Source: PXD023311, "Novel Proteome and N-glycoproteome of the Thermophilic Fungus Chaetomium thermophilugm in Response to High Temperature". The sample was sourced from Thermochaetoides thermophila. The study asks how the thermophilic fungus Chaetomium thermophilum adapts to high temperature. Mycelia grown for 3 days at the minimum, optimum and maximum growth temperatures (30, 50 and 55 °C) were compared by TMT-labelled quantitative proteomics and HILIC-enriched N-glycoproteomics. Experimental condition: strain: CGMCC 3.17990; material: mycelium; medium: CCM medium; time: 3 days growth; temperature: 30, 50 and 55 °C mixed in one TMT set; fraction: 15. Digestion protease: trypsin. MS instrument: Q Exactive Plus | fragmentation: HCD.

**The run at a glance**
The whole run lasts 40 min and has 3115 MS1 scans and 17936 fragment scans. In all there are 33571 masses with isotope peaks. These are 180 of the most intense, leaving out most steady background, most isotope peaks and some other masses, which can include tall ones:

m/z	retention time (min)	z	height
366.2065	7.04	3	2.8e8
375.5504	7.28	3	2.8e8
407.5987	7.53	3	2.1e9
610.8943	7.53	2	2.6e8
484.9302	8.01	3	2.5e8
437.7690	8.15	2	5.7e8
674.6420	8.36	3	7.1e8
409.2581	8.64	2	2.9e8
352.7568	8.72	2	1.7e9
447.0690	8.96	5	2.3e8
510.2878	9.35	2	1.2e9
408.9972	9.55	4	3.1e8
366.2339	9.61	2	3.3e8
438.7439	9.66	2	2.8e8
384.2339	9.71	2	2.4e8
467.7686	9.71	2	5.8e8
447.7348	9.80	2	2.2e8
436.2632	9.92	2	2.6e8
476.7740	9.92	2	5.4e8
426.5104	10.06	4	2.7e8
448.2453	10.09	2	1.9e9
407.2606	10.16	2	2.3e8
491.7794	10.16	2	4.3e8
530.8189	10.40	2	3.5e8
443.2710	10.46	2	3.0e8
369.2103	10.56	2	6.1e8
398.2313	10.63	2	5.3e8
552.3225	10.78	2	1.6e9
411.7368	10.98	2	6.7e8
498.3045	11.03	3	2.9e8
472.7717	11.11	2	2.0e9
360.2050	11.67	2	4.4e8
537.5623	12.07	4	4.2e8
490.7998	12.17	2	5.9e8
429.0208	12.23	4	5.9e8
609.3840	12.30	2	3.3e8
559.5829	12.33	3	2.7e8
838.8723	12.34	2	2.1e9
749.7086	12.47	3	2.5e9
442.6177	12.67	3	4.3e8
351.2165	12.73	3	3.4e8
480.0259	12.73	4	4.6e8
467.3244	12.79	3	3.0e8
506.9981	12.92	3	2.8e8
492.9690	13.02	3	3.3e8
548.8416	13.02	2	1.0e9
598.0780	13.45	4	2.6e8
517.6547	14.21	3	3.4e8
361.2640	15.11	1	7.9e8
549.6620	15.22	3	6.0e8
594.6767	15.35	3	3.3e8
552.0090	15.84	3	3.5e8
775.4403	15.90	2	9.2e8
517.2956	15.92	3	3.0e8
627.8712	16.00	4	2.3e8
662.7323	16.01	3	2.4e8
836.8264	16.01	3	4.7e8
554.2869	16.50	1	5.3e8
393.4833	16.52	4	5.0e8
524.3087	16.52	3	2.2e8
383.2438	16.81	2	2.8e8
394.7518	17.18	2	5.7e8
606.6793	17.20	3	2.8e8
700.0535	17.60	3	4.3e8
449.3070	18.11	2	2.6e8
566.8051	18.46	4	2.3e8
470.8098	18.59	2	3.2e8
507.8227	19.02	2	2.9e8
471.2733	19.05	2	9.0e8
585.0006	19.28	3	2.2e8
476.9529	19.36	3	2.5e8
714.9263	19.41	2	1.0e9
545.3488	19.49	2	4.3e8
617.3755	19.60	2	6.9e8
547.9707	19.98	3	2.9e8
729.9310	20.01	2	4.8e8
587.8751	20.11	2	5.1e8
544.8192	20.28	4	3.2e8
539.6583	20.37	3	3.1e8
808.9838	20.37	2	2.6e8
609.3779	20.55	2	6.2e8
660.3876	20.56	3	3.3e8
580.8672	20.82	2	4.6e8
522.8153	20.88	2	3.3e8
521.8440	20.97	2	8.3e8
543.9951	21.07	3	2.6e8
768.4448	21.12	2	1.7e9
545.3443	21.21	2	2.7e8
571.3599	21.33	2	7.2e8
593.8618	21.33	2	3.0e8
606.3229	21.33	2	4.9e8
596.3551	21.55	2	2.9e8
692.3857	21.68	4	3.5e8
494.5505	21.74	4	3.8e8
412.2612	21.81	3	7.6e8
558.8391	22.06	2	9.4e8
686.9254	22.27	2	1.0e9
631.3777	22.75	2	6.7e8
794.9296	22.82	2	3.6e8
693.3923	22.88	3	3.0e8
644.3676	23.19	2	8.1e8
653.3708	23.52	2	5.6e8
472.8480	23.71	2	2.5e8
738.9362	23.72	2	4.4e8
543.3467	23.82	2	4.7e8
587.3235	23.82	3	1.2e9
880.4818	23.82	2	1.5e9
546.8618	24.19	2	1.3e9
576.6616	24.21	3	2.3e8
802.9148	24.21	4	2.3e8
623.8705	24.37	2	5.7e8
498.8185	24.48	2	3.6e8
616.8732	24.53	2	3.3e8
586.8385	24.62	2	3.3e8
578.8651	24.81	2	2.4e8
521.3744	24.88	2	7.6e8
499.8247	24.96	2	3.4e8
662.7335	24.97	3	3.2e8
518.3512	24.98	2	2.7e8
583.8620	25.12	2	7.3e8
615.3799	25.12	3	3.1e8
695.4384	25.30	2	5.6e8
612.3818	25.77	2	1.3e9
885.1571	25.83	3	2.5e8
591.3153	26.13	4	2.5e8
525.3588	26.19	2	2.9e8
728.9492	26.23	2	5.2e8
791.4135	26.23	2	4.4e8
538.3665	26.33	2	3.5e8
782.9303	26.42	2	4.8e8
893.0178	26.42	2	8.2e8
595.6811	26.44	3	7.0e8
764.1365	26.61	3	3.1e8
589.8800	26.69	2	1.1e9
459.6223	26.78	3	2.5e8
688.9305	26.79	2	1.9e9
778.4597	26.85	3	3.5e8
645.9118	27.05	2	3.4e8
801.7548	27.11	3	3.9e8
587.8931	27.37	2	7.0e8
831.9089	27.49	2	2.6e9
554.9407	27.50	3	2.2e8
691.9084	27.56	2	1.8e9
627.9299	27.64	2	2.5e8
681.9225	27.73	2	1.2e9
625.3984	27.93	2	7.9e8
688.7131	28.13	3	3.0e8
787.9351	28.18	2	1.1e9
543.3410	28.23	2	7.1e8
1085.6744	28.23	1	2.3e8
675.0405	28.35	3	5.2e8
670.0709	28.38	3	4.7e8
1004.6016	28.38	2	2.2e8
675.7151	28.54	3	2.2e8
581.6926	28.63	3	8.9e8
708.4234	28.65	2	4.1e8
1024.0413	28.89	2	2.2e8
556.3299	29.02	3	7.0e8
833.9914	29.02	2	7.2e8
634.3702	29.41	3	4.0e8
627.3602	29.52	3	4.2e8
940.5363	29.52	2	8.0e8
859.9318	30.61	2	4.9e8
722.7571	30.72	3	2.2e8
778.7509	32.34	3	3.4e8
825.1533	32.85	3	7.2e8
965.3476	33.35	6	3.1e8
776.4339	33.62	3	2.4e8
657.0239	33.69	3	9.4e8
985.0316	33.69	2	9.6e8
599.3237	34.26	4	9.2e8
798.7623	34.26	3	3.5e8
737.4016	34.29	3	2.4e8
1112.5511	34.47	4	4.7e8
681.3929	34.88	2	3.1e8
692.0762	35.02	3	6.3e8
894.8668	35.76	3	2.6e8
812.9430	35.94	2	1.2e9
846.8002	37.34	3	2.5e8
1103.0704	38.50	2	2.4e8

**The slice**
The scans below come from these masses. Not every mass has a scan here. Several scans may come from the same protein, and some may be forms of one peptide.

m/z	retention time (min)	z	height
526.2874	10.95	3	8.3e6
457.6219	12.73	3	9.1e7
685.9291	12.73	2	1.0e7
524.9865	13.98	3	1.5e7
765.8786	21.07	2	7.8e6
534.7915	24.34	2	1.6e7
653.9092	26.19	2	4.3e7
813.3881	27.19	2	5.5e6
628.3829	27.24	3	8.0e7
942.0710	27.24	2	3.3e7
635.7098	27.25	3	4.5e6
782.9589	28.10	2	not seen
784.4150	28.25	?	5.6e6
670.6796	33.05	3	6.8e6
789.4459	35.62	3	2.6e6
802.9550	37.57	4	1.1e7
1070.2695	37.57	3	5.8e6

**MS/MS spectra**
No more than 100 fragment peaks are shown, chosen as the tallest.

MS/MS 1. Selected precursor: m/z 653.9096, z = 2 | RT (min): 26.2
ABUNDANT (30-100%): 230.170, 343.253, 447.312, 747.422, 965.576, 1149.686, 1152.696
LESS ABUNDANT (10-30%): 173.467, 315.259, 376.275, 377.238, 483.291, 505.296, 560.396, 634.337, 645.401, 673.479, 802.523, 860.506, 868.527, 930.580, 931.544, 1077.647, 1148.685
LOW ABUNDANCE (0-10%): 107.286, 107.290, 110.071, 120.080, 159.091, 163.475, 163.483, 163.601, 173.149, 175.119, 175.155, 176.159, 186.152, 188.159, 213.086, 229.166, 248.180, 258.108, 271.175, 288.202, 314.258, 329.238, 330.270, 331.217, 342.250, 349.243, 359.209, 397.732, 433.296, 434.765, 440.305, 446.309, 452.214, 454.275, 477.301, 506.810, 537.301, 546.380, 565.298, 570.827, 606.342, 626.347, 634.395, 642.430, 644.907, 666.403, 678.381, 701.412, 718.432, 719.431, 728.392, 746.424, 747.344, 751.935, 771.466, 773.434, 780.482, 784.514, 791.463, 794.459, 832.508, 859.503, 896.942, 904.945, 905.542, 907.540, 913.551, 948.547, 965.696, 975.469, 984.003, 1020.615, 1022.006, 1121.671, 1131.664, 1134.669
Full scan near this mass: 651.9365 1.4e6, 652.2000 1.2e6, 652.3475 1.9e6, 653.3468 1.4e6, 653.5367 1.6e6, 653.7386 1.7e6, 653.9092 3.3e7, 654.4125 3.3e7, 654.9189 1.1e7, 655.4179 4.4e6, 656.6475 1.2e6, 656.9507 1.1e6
Match: (+229.16)-FQELIAK(+229.16) (99%)
Interpreted peaks:
- y1, 376.275
- y2, 447.312
- y3, 560.396
- y4, 673.479
- y5, 802.523
- y6, 930.580
- b1, 377.238
- b2, 505.296
- b3, 634.337
- b4, 747.422
- b5, 860.506
- b6, 931.544
- y5-18, 784.514
- a1, 349.243
- a2, 477.301
- a3, 606.342
- a4, 719.431
- a5, 832.508
- prec-18^2, 644.907
- prec-17^2, 645.401
- immonium F, 120.080
- tag ion, 230.170
Apparently also in the isolation window: (+229.16)-LPPEQILLR [z=2] - y1 175.119, y2 288.202, b2 440.305, y5 642.430, b4 666.403, y6 771.466, b5 794.459, y7 868.527, b6 907.540, y8 965.576

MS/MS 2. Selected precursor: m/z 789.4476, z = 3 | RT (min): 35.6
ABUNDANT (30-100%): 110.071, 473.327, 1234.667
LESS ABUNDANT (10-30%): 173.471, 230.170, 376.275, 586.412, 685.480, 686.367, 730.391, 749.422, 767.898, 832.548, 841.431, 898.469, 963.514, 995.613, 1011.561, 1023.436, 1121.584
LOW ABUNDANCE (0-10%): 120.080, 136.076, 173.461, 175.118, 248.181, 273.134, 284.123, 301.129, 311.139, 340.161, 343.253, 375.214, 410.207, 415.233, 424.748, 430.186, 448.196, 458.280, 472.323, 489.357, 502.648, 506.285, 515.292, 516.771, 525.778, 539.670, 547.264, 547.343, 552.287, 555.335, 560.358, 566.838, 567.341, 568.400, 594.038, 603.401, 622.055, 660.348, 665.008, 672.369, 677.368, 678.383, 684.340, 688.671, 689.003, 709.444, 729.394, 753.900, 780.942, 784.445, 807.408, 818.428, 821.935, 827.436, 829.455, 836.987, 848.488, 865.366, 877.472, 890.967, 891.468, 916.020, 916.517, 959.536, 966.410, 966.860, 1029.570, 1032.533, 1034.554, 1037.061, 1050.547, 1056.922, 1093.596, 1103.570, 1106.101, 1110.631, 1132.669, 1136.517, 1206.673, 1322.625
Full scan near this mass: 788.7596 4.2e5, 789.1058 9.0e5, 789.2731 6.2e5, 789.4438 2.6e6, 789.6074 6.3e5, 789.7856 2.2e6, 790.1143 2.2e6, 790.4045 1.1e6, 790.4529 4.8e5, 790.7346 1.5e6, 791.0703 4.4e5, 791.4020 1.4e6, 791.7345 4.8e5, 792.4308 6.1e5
Match: (+229.16)-LGFMAVDSALHYFVIPK(+229.16) (99%)
Interpreted peaks:
- y1, 376.275
- y2, 473.327
- y3, 586.412
- y4, 685.480
- y5, 832.548
- y6, 995.613
- y7, 1132.669
- y7^2, 566.838
- b1, 343.253
- b3, 547.343
- b4, 678.383
- b5, 749.422
- b6, 848.488
- b7, 963.514
- b8, 1050.547
- b9, 1121.584
- b10, 1234.667
- b11^2, 686.367
- b12^2, 767.898
- b13^2, 841.431
- b14^2, 890.967
- y3-18, 568.400
- b8-18, 1032.533
- b9-18, 1103.570
- b11-18^2, 677.368
- a9, 1093.596
- a10, 1206.673
- HY-28 internal, 273.134
- HY internal, 301.129
- YF internal, 311.139
- YFV internal, 410.207
- HYF internal, 448.196
- HYFV internal, 547.264
- immonium H, 110.071
- immonium F, 120.080
- immonium Y, 136.076
- tag ion, 230.170
- y7^2+i, 567.341
- b14^2+i, 891.468

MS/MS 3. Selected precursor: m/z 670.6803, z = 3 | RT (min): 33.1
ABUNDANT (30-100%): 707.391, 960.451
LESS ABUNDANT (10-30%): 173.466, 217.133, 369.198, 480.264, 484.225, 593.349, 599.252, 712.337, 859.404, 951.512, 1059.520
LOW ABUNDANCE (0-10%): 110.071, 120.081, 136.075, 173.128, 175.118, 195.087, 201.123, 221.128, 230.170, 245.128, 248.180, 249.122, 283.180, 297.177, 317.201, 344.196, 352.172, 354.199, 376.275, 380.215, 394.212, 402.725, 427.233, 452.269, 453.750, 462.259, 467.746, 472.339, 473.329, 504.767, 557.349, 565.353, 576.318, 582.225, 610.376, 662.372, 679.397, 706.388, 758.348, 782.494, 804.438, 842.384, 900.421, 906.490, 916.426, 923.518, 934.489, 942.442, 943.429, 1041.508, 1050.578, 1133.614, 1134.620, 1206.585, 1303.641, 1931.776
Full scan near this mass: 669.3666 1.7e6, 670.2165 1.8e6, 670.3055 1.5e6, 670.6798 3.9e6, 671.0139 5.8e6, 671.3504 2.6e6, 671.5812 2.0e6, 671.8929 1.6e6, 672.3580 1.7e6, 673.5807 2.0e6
Match: (+229.16)-SYINPFVTFLDN(+0.98)GHR (99%)
Interpreted peaks:
- y1, 175.118
- y3, 369.198
- y4, 484.225
- y5, 599.252
- y6, 712.337
- y7, 859.404
- y8, 960.451
- y9, 1059.520
- y10, 1206.585
- y11, 1303.641
- b1, 317.201
- b2, 480.264
- b3, 593.349
- b4, 707.391
- b5, 804.438
- b6, 951.512
- b7, 1050.578
- y3-17, 352.172
- y5-17, 582.225
- y7-17, 842.384
- y8-18, 942.442
- y8-17, 943.429
- y9-18, 1041.508
- b6-17, 934.489
- b8-18, 1133.614
- a2, 452.269
- a3, 565.353
- a4, 679.397
- a6, 923.518
- VT-28 internal, 173.128
- GH internal, 195.087
- VT internal, 201.123
- PF-28 internal, 217.133
- TF-28 internal, 221.128
- PF internal, 245.128
- TF internal, 249.122
- PFV internal, 344.196
- immonium H, 110.071
- immonium F, 120.081
- immonium Y, 136.075
- tag ion, 230.170
- b8-18+i, 1134.620

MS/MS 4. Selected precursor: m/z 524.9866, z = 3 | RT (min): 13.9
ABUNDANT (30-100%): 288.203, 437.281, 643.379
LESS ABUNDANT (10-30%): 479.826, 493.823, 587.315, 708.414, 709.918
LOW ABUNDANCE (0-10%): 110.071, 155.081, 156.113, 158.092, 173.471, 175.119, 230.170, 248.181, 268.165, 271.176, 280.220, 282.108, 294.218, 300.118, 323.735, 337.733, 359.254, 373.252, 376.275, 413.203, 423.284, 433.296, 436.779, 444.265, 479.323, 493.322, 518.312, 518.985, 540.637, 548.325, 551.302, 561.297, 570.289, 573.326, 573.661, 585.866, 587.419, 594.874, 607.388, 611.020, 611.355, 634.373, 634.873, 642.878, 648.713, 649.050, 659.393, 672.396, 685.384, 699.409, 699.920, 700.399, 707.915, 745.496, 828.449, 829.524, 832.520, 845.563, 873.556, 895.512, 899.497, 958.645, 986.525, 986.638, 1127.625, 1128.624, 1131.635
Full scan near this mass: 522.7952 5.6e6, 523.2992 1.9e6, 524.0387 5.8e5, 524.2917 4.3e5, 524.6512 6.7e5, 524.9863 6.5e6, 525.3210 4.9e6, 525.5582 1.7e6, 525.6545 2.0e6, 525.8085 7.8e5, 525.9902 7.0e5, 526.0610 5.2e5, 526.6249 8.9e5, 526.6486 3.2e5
Match: (+229.16)-K(+229.16)SAQIPSDLR (99%)
Interpreted peaks:
- y1, 175.119
- y2, 288.203
- y5, 587.315
- y6, 700.399
- y7, 828.449
- y8, 899.497
- y9, 986.525
- b1^2, 294.218
- b2^2, 337.733
- b3, 745.496
- b3^2, 373.252
- b4, 873.556
- b4^2, 437.281
- b5, 986.638
- b5^2, 493.823
- b7^2, 585.866
- b8^2, 643.379
- b9^2, 699.920
- y1-17, 158.092
- y2-17, 271.176
- y5-17, 570.289
- b8-18^2, 634.373
- a4, 845.563
- a5, 958.645
- prec-18^3, 518.985
- PSD-18 internal, 282.108
- PSD internal, 300.118
- IPSD internal, 413.203
- tag ion, 230.170
- b8-18^2+i, 634.873

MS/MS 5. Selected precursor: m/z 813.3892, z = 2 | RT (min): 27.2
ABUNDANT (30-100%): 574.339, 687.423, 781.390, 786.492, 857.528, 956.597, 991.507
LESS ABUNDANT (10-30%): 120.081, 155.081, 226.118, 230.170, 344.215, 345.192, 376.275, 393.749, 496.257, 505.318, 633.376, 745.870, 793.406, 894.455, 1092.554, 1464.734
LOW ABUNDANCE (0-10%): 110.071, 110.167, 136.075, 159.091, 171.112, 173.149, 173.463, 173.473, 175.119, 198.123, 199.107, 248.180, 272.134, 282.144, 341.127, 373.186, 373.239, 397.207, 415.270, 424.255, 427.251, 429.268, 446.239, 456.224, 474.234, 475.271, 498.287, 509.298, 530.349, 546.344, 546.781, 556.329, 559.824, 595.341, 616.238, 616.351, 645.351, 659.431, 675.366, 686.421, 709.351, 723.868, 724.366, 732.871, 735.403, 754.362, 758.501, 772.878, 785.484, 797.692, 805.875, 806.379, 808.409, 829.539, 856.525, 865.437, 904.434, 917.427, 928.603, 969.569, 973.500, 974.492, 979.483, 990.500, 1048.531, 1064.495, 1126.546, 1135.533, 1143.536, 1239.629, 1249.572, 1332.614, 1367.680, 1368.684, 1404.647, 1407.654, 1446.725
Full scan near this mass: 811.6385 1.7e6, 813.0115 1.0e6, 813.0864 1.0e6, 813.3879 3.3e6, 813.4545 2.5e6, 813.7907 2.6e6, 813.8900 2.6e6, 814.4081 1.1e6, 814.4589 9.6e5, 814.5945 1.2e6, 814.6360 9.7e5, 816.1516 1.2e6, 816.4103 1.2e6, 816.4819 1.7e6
Match: (+229.16)-M(+15.99)NAFYGNFFNR (75%)
Interpreted peaks:
- y1, 175.119
- y6, 754.362
- y7, 917.427
- y8, 1064.495
- y9, 1135.533
- y10, 1249.572
- b4, 709.351
- y2-17, 272.134
- b2-64, 427.251
- b3-64, 498.287
- b4-64, 645.351
- b6-64, 865.437
- b7-64, 979.483
- b8-64, 1126.546
- prec-64^2, 781.390
- immonium F, 120.081
- immonium Y, 136.075
- tag ion, 230.170

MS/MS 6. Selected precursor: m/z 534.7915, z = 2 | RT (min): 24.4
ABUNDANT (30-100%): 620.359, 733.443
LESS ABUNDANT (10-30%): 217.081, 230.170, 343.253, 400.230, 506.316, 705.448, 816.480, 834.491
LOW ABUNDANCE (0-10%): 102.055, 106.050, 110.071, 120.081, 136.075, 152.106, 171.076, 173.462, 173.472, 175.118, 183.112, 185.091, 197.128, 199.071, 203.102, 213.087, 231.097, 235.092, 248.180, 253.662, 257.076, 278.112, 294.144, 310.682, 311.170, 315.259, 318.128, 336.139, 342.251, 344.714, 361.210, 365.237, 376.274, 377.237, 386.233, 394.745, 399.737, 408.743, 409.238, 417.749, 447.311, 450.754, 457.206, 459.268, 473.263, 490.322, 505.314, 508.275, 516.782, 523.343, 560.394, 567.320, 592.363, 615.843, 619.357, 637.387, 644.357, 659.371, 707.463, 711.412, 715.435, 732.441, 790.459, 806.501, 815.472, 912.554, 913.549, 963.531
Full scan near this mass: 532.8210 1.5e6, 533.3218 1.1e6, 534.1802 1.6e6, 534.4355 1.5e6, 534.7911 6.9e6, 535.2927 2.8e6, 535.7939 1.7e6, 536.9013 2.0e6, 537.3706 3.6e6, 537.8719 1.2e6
Match: (+229.16)-IYNLTES (99%)
Interpreted peaks:
- y1, 106.050
- y2, 235.092
- y3, 336.139
- b1, 343.253
- b2, 506.316
- b3, 620.359
- b4, 733.443
- b5, 834.491
- b6, 963.531
- y2-18, 217.081
- y3-18, 318.128
- b4-18, 715.435
- b5-18, 816.480
- a1, 315.259
- a3, 592.363
- a4, 705.448
- a5, 806.501
- TE-28 internal, 203.102
- TE-18 internal, 213.087
- TE internal, 231.097
- YN internal, 278.112
- immonium E, 102.055
- immonium Y, 136.075
- tag ion, 230.170

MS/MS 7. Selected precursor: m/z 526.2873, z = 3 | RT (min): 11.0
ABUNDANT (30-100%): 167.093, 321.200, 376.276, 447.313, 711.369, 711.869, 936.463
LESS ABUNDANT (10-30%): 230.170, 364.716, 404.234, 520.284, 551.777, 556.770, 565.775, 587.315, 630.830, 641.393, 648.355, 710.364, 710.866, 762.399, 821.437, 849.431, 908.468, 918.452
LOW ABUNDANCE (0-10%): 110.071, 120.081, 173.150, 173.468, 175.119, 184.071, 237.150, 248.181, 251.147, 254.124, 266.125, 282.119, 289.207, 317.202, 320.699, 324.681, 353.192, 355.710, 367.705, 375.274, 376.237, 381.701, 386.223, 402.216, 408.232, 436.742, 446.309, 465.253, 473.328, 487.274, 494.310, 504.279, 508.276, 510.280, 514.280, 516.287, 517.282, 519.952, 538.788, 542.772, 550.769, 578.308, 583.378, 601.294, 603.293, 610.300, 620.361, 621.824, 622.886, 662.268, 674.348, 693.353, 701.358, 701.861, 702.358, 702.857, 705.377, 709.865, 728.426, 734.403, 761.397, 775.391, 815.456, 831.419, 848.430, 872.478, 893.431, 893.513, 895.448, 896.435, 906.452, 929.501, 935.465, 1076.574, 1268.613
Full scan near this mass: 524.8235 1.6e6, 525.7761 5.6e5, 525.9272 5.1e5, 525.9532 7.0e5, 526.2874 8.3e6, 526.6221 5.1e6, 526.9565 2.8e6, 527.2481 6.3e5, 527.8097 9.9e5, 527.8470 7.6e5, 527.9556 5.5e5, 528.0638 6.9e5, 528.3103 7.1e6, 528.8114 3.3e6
Match: (+229.16)-SSPFGGSSH(+57.02)AK(+229.16) (90%)
Interpreted peaks:
- y1, 376.276
- y2, 447.313
- y3, 641.393
- y3^2, 321.200
- y4, 728.426
- y4^2, 364.716
- y5, 815.456
- y5^2, 408.232
- y6, 872.478
- y6^2, 436.742
- y7, 929.501
- y7^2, 465.253
- y8, 1076.574
- y8^2, 538.788
- y9^2, 587.315
- y10^2, 630.830
- b1, 317.202
- b2, 404.234
- b4, 648.355
- b5, 705.377
- b6, 762.399
- b7, 849.431
- b8, 936.463
- b9^2, 565.775
- b10^2, 601.294
- y4-18^2, 355.710
- y9-18^2, 578.308
- y10-18^2, 621.824
- b2-18, 386.223
- b7-18, 831.419
- b8-18, 918.452
- b9-18^2, 556.770
- a1, 289.207
- a2, 376.237
- a4, 620.361
- a6, 734.403
- a7, 821.437
- a8, 908.468
- prec-18^3, 520.284
- SH(+57.02)-28 internal, 254.124
- H(+57.02)A internal, 266.125
- SH(+57.02) internal, 282.119
- immonium H, 110.071
- immonium F, 120.081
- tag ion, 230.170

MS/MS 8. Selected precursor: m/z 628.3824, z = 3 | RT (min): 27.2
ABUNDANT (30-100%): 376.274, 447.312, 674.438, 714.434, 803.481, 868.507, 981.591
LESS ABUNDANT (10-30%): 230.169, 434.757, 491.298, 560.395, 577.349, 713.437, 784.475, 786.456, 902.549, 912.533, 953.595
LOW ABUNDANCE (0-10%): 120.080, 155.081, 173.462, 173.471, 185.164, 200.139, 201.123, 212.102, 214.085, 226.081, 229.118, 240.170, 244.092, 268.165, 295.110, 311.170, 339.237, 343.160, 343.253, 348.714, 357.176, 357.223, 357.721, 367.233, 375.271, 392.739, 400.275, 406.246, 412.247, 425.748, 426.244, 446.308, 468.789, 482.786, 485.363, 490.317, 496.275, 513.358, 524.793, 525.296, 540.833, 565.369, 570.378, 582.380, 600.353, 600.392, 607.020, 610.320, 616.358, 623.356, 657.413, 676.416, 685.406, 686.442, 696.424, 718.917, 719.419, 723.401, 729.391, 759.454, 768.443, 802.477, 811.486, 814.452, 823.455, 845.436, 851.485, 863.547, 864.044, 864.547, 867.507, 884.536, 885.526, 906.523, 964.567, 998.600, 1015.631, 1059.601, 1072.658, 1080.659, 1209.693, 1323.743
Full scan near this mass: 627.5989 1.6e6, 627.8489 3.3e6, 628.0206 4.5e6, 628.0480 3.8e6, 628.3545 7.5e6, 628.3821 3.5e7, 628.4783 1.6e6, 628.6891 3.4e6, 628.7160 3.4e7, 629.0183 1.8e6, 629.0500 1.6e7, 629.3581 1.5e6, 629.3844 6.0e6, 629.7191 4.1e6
Match: (+229.16)-LGLSNPGLVENIAK(+229.16) (99%)
Interpreted peaks:
- y1, 376.274
- y2, 447.312
- y3, 560.395
- y4, 674.438
- y5, 803.481
- y6, 902.549
- y7, 1015.631
- y8, 1072.658
- b1, 343.253
- b2, 400.275
- b3, 513.358
- b4, 600.392
- b5, 714.434
- b6, 811.486
- b7, 868.507
- b8, 981.591
- b9, 1080.659
- b10, 1209.693
- b11, 1323.743
- y4-17, 657.413
- y5-17, 786.456
- y6-18, 884.536
- y6-17, 885.526
- y7-17, 998.600
- b4-18, 582.380
- b5-18, 696.424
- b7-17, 851.485
- b8-17, 964.567
- a3, 485.363
- a5, 686.442
- a8, 953.595
- PG internal, 155.081
- LS internal, 201.123
- NP internal, 212.102
- EN-18 internal, 226.081
- VE internal, 229.118
- EN internal, 244.092
- PGL internal, 268.165
- VEN internal, 343.160
- ENI internal, 357.176
- PGLV internal, 367.233
- PGLVE internal, 496.275
- PGLVEN internal, 610.320
- tag ion, 230.169

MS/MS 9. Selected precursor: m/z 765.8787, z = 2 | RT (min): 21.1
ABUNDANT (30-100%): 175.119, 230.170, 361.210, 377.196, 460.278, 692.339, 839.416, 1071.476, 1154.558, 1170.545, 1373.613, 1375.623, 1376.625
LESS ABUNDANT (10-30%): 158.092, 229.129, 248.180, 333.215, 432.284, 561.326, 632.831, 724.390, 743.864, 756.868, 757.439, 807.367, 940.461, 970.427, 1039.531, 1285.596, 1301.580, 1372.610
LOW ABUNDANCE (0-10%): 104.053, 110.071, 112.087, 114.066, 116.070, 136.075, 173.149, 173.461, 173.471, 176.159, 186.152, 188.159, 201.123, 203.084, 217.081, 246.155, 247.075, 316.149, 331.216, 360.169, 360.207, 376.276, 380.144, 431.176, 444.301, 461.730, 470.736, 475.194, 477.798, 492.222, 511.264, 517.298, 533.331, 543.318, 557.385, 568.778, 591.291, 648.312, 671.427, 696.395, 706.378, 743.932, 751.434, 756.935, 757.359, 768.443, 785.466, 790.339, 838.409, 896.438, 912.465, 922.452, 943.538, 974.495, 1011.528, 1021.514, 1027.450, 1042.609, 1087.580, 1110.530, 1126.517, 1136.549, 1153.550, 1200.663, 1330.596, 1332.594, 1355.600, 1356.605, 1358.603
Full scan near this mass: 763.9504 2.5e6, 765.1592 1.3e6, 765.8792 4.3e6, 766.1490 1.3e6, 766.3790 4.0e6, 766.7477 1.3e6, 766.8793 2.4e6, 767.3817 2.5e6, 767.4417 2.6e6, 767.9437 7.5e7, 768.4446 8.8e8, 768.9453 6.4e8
Match: (+229.16)-MVTYDTVDMAR (99%)
Interpreted peaks:
- y1, 175.119
- y2, 246.155
- y3, 377.196
- y4, 492.222
- y5, 591.291
- y6, 692.339
- y7, 807.367
- y8, 970.427
- y9, 1071.476
- y10, 1170.545
- b1, 361.210
- b2, 460.278
- b3, 561.326
- b4, 724.390
- b5, 839.416
- b6, 940.461
- b7, 1039.531
- b8, 1154.558
- b9, 1285.596
- y1-17, 158.092
- y2-17, 229.129
- y3-17, 360.169
- y4-17, 475.194
- y7-17, 790.339
- b3-18, 543.318
- b4-18, 706.378
- b6-18, 922.452
- b7-18, 1021.514
- b8-18, 1136.549
- a1, 333.215
- a2, 432.284
- a3, 533.331
- a4, 696.395
- a6, 912.465
- prec-18^2, 756.868
- prec-17^2, 757.359
- VT internal, 201.123
- MA internal, 203.084
- DT internal, 217.081
- DM internal, 247.075
- DTV internal, 316.149
- TYD internal, 380.144
- DTVD internal, 431.176
- immonium M, 104.053
- immonium R-17, 112.087
- immonium Y, 136.075
- tag ion, 230.170

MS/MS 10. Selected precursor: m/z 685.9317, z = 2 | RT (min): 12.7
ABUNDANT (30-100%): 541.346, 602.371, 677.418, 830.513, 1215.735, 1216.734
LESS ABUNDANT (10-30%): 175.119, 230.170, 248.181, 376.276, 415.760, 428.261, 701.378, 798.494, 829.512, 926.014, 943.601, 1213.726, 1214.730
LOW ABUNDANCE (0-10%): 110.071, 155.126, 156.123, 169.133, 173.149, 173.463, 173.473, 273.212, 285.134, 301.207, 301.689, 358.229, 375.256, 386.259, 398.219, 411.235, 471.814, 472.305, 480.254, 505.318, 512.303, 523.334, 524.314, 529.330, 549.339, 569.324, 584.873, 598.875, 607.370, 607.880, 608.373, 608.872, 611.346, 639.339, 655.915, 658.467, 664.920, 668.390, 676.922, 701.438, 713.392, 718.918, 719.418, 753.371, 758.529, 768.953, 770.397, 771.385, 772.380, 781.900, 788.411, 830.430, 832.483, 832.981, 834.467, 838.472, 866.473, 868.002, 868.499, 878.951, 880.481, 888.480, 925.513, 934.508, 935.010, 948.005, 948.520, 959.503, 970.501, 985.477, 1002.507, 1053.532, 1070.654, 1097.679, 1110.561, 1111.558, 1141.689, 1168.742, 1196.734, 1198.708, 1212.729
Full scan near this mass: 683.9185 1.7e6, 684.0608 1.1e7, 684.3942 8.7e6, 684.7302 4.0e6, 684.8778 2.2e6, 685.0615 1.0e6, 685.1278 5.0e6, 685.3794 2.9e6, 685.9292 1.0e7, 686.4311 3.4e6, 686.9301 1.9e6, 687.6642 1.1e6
Match: (+229.16)-AK(+229.16)GDIPGVR (98%)
Interpreted peaks:
- y1, 175.119
- y4, 428.261
- y5, 541.346
- y7, 713.392
- y8, 1070.654
- b1, 301.207
- b2, 658.467
- b4, 830.513
- b4^2, 415.760
- b5, 943.601
- b5^2, 472.305
- b7, 1097.679
- b7^2, 549.339
- b8, 1196.734
- b8^2, 598.875
- y4-17, 411.235
- y5-17, 524.314
- y6-17, 639.339
- a1, 273.212
- a8, 1168.742
- prec-18^2, 676.922
- prec-17^2, 677.418
- tag ion, 230.170

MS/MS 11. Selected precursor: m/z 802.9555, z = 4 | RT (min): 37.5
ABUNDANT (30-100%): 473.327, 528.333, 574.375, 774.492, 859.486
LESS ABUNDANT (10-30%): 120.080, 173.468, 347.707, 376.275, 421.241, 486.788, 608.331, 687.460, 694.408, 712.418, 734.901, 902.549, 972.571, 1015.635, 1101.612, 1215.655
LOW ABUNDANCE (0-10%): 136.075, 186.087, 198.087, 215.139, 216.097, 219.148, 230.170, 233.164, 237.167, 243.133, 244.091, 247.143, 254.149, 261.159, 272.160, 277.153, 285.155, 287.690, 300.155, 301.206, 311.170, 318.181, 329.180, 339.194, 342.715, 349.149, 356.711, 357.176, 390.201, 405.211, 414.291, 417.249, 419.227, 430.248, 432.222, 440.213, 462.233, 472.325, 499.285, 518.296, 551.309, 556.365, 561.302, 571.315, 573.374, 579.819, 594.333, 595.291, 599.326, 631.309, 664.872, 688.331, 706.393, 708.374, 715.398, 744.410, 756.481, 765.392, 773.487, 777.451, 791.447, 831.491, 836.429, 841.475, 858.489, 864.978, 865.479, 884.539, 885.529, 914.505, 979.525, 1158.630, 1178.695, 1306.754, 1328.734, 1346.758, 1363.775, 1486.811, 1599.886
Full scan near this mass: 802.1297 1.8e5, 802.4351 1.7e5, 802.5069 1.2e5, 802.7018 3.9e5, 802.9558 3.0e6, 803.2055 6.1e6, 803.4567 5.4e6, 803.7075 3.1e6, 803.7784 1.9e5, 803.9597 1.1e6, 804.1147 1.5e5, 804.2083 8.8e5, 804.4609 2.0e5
Match: (+229.16)-ALNPSFLEGGLTGIFVGQYLQSITPK(+229.16) (99%)
Interpreted peaks:
- y1, 376.275
- y2, 473.327
- y2^2, 237.167
- y3, 574.375
- y3^2, 287.690
- y4, 687.460
- y5, 774.492
- y6, 902.549
- y7, 1015.635
- y8, 1178.695
- y9, 1306.754
- y10, 1363.775
- b1, 301.206
- b2, 414.291
- b3, 528.333
- b5, 712.418
- b6, 859.486
- b7, 972.571
- b8, 1101.612
- b9, 1158.630
- b10, 1215.655
- b11, 1328.734
- b13, 1486.811
- b14, 1599.886
- y3-18, 556.365
- y5-18, 756.481
- y6-18, 884.539
- y6-17, 885.529
- y10-17, 1346.758
- b5-18, 694.408
- b6-18, 841.475
- a6, 831.491
- GQ internal, 186.087
- QS-18 internal, 198.087
- LT internal, 215.139
- QS internal, 216.097
- FV-28 internal, 219.148
- FL-28 internal, 233.164
- LE internal, 243.133
- EGG internal, 244.091
- FV internal, 247.143
- GLT-18 internal, 254.149
- FL internal, 261.159
- GLT internal, 272.160
- YL internal, 277.153
- VGQ internal, 285.155
- LEG internal, 300.155
- LQS-18 internal, 311.170
- GIF internal, 318.181
- LQS internal, 329.180
- GQY internal, 349.149
- LEGG internal, 357.176
- FLE internal, 390.201
- QYL internal, 405.211
- GIFV internal, 417.249
- TGIF internal, 419.227
- FVGQ internal, 432.222
- GQYL internal, 462.233
- PSFLEG internal, 631.309
- immonium F, 120.080
- immonium Y, 136.075
- tag ion, 230.170

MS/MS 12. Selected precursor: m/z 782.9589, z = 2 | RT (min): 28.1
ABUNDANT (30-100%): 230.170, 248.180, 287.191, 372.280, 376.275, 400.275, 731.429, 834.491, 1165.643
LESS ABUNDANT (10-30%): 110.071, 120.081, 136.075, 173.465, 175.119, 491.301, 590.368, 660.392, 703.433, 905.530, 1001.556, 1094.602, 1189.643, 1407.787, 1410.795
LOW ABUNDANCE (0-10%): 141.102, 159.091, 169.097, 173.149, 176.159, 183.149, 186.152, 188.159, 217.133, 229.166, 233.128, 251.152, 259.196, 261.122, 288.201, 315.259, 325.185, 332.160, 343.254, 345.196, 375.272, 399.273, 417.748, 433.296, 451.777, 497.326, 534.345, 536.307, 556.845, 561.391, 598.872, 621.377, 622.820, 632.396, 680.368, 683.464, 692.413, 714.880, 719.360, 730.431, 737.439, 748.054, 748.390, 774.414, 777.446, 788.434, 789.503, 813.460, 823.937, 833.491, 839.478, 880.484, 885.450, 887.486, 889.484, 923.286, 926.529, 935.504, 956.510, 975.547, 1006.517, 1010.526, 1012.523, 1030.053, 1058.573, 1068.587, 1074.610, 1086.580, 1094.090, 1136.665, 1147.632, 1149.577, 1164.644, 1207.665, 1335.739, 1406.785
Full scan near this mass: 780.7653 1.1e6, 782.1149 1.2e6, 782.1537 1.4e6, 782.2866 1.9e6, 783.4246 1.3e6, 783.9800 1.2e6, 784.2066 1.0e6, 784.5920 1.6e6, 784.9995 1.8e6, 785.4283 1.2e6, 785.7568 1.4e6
Match: (+229.16)-GIPYAPFVDK(+229.16) (99%)
Interpreted peaks:
- y1, 376.275
- y2, 491.301
- y3, 590.368
- y4, 737.439
- y5, 834.491
- y5^2, 417.748
- y6, 905.530
- y7, 1068.587
- y8, 1165.643
- b1, 287.191
- b2, 400.275
- b3, 497.326
- b4, 660.392
- b5, 731.429
- b7, 975.547
- b8, 1074.610
- b9, 1189.643
- y8-18, 1147.632
- a1, 259.196
- a2, 372.280
- a4, 632.396
- a5, 703.433
- AP-28 internal, 141.102
- AP internal, 169.097
- PY-28 internal, 233.128
- PY internal, 261.122
- PYA internal, 332.160
- immonium F, 120.081
- immonium Y, 136.075
- tag ion, 230.170

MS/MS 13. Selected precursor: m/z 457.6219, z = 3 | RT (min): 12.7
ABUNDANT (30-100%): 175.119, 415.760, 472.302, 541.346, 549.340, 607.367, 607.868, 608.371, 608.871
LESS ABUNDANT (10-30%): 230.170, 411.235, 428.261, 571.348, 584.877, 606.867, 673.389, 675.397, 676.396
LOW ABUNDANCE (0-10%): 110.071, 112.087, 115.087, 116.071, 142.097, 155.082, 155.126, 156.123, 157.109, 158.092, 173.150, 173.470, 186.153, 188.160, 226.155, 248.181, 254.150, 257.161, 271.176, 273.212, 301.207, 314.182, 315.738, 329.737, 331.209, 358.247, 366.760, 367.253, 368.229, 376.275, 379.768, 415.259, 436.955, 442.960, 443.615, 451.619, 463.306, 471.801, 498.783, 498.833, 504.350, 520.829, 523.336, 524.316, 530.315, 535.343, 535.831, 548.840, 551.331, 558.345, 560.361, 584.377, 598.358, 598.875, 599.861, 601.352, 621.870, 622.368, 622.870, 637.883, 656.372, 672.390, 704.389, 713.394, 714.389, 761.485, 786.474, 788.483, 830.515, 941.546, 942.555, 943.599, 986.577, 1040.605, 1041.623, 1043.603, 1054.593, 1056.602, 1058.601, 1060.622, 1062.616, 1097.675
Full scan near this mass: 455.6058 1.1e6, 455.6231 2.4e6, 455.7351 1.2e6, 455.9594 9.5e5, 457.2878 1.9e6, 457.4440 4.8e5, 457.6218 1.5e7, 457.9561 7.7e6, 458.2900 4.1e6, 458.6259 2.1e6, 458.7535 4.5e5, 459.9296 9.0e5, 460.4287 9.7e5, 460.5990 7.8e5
The same neutral mass as scan 10, in a different charge state and at about the same time. Recurring here: that scan's b5^2, b7, b7^2, b8^2, y1, y4, y5 and y7.
Match: (+229.16)-AK(+229.16)GDIPGVR (99%)
Interpreted peaks:
- y1, 175.119
- y3, 331.209
- y4, 428.261
- y5, 541.346
- y5^2, 271.176
- y6, 656.372
- y7, 713.394
- y8^2, 535.831
- b1, 301.207
- b2^2, 329.737
- b3^2, 358.247
- b4, 830.515
- b4^2, 415.760
- b5, 943.599
- b5^2, 472.302
- b6^2, 520.829
- b7, 1097.675
- b7^2, 549.340
- b8^2, 598.875
- y1-18, 157.109
- y1-17, 158.092
- y2-17, 257.161
- y3-17, 314.182
- y4-17, 411.235
- y5-17, 524.316
- a1, 273.212
- prec-18^3, 451.619
- PG internal, 155.082
- PGV internal, 254.150
- K(+229.16)GD internal, 530.315
- immonium R-17, 112.087
- tag ion, 230.170

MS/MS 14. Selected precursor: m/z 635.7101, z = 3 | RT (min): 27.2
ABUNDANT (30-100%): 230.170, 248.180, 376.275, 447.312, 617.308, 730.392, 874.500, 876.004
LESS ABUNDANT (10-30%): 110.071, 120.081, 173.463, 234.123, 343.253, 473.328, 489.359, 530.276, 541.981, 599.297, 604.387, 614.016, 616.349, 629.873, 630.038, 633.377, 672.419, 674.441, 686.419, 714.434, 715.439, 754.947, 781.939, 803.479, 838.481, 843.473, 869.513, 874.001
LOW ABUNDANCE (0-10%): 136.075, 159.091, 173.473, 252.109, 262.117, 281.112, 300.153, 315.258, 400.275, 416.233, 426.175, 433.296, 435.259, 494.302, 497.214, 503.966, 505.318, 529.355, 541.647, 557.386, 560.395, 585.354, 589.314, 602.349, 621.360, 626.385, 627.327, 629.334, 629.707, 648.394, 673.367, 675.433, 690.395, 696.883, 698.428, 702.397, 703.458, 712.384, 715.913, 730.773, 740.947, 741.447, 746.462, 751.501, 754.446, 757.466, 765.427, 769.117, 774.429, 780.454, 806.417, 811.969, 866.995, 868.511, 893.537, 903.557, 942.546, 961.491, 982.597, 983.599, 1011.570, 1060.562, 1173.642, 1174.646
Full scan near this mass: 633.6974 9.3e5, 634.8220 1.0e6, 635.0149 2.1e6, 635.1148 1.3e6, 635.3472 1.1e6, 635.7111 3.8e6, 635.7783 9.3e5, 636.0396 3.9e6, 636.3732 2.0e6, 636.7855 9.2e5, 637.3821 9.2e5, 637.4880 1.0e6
Match: (+229.16)-LGLSNPGLVENIAK(+229.16) with a sodium ion in place of a proton (+21.982 Da) (unlocalised) (40%)
Interpreted peaks:
- y1, 376.275
- y2, 447.312
- y3, 560.395
- y4, 674.441
- y11^2, 696.883
- y13^2, 781.939
- b1, 343.253
- b2, 400.275
- b5, 714.434
- b7, 868.511
- a1, 315.258
- prec-18^3, 629.707
- prec-17^3, 630.038
- tag ion, 230.170

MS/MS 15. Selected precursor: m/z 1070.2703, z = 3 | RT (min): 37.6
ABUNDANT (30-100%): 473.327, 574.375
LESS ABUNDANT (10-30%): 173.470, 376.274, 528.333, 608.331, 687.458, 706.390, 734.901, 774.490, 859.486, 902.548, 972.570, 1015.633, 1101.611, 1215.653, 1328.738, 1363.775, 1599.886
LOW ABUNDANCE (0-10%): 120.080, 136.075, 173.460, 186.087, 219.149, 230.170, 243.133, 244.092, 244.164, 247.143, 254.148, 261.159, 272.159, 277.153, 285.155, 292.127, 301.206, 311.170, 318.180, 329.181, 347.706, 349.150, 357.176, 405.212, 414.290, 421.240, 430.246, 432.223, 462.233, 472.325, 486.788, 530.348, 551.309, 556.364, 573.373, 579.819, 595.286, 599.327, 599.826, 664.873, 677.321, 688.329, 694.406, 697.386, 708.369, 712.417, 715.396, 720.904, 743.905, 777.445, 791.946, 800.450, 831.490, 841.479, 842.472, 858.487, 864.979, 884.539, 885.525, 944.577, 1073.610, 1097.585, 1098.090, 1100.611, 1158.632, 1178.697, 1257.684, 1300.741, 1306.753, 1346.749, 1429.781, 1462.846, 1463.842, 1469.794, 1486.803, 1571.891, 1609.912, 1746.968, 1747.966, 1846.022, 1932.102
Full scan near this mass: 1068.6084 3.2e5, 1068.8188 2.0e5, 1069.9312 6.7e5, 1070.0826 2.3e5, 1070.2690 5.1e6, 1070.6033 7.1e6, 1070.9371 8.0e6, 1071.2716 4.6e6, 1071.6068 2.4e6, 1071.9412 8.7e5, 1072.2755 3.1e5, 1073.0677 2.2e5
Same neutral mass as scan 11, at another charge and at about the same time. The peaks in common include scan 11's y3, y4, y5, y6, y7, y8, y9 and y10.
Match: (+229.16)-ALNPSFLEGGLTGIFVGQYLQSITPK(+229.16) (99%)
Interpreted peaks:
- y1, 376.274
- y2, 473.327
- y3, 574.375
- y4, 687.458
- y5, 774.490
- y6, 902.548
- y7, 1015.633
- y8, 1178.697
- y9, 1306.753
- y10, 1363.775
- y11, 1462.846
- y12, 1609.912
- b1, 301.206
- b2, 414.290
- b3, 528.333
- b5, 712.417
- b6, 859.486
- b7, 972.570
- b8, 1101.611
- b9, 1158.632
- b10, 1215.653
- b11, 1328.738
- b12, 1429.781
- b13, 1486.803
- b14, 1599.886
- b15, 1746.968
- b16, 1846.022
- y3-18, 556.364
- y6-18, 884.539
- y6-17, 885.525
- y10-17, 1346.749
- b5-18, 694.406
- b6-18, 841.479
- a6, 831.490
- a7, 944.577
- a8, 1073.610
- a11, 1300.741
- a14, 1571.891
- GQ internal, 186.087
- FV-28 internal, 219.149
- LE internal, 243.133
- EGG internal, 244.092
- FV internal, 247.143
- GLT-18 internal, 254.148
- FL internal, 261.159
- GLT internal, 272.159
- YL internal, 277.153
- VGQ internal, 285.155
- QY internal, 292.127
- LQS-18 internal, 311.170
- GIF internal, 318.180
- LQS internal, 329.181
- GQY internal, 349.150
- LEGG internal, 357.176
- QYL internal, 405.212
- FVGQ internal, 432.223
- GQYL internal, 462.233
- immonium F, 120.080
- immonium Y, 136.075
- tag ion, 230.170
- y11+i, 1463.842
- b15+i, 1747.966

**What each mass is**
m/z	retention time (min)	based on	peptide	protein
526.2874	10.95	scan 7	(+229.16)-SSPFGGSSH(+57.02)AK(+229.16)	40S ribosomal protein s23-like protein (G0RY17)
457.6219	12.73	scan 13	(+229.16)-AK(+229.16)GDIPGVR	40S ribosomal protein s23-like protein (G0RY17)
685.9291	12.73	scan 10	(+229.16)-AK(+229.16)GDIPGVR	40S ribosomal protein s23-like protein (G0RY17)
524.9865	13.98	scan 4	(+229.16)-K(+229.16)SAQIPSDLR	Protein transport protein SEC24 (G0SB06)
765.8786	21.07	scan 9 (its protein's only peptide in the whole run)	(+229.16)-MVTYDTVDMAR	chitinase (G0S2X6) (rests on one peptide)
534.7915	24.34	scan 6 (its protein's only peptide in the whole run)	(+229.16)-IYNLTES	Carbonic anhydrase (G0S2M7) (rests on one peptide)
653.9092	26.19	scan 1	(+229.16)-FQELIAK(+229.16)	Prefoldin subunit 3 (G0S287)
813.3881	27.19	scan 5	(+229.16)-M(+15.99)NAFYGNFFNR (uncertain)	Protein transport protein SEC24 (G0SB06), if the peptide is right
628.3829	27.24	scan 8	(+229.16)-LGLSNPGLVENIAK(+229.16)	Translocase of outer membrane 40 kDa subunit (G0S7S2)
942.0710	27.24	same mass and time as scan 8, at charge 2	(+229.16)-LGLSNPGLVENIAK(+229.16)	Translocase of outer membrane 40 kDa subunit (G0S7S2)
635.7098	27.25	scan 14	(+229.16)-LGLSNPGLVENIAK(+229.16) and a sodium ion in place of a proton (+21.982 Da), position not fixed by the fragments (only a guess)	Translocase of outer membrane 40 kDa subunit (G0S7S2), if the peptide is right
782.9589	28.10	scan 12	(+229.16)-GIPYAPFVDK(+229.16)	Prefoldin subunit 3 (G0S287)
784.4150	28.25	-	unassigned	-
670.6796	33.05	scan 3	(+229.16)-SYINPFVTFLDN(+0.98)GHR	Protein transport protein SEC24 (G0SB06)
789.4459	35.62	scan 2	(+229.16)-LGFMAVDSALHYFVIPK(+229.16)	Protein transport protein SEC24 (G0SB06)
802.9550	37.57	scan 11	(+229.16)-ALNPSFLEGGLTGIFVGQYLQSITPK(+229.16)	Translocase of outer membrane 40 kDa subunit (G0S7S2)
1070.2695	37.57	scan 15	(+229.16)-ALNPSFLEGGLTGIFVGQYLQSITPK(+229.16)	Translocase of outer membrane 40 kDa subunit (G0S7S2)

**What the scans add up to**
- Scans 1 and 12: 2 peptides of Prefoldin subunit 3 (CTHT_0016360, G0S287, Chaetomium thermophilum). These scans cover residues 20-29 and 47-53 of its 196 residues.
- Scans 2, 3 and 4: 3 peptides of Protein transport protein SEC24 (CTHT_0048450, G0SB06, Chaetomium thermophilum). These scans cover residues 268-282, 378-394 and 754-763 of its 942 residues. Scan 5 may belong here too.
- Scans 7, 10 and 13: 2 peptides of 40S ribosomal protein s23-like protein (CTHT_0005070, G0RY17, Chaetomium thermophilum). These scans cover residues 40-50 and 113-121 of its 145 residues.
- Scans 8, 11 and 15: 2 peptides of Translocase of outer membrane 40 kDa subunit (CTHT_0028620, G0S7S2, Chaetomium thermophilum). These scans cover residues 35-48 and 163-188 of its 347 residues. Scan 14 may belong here too.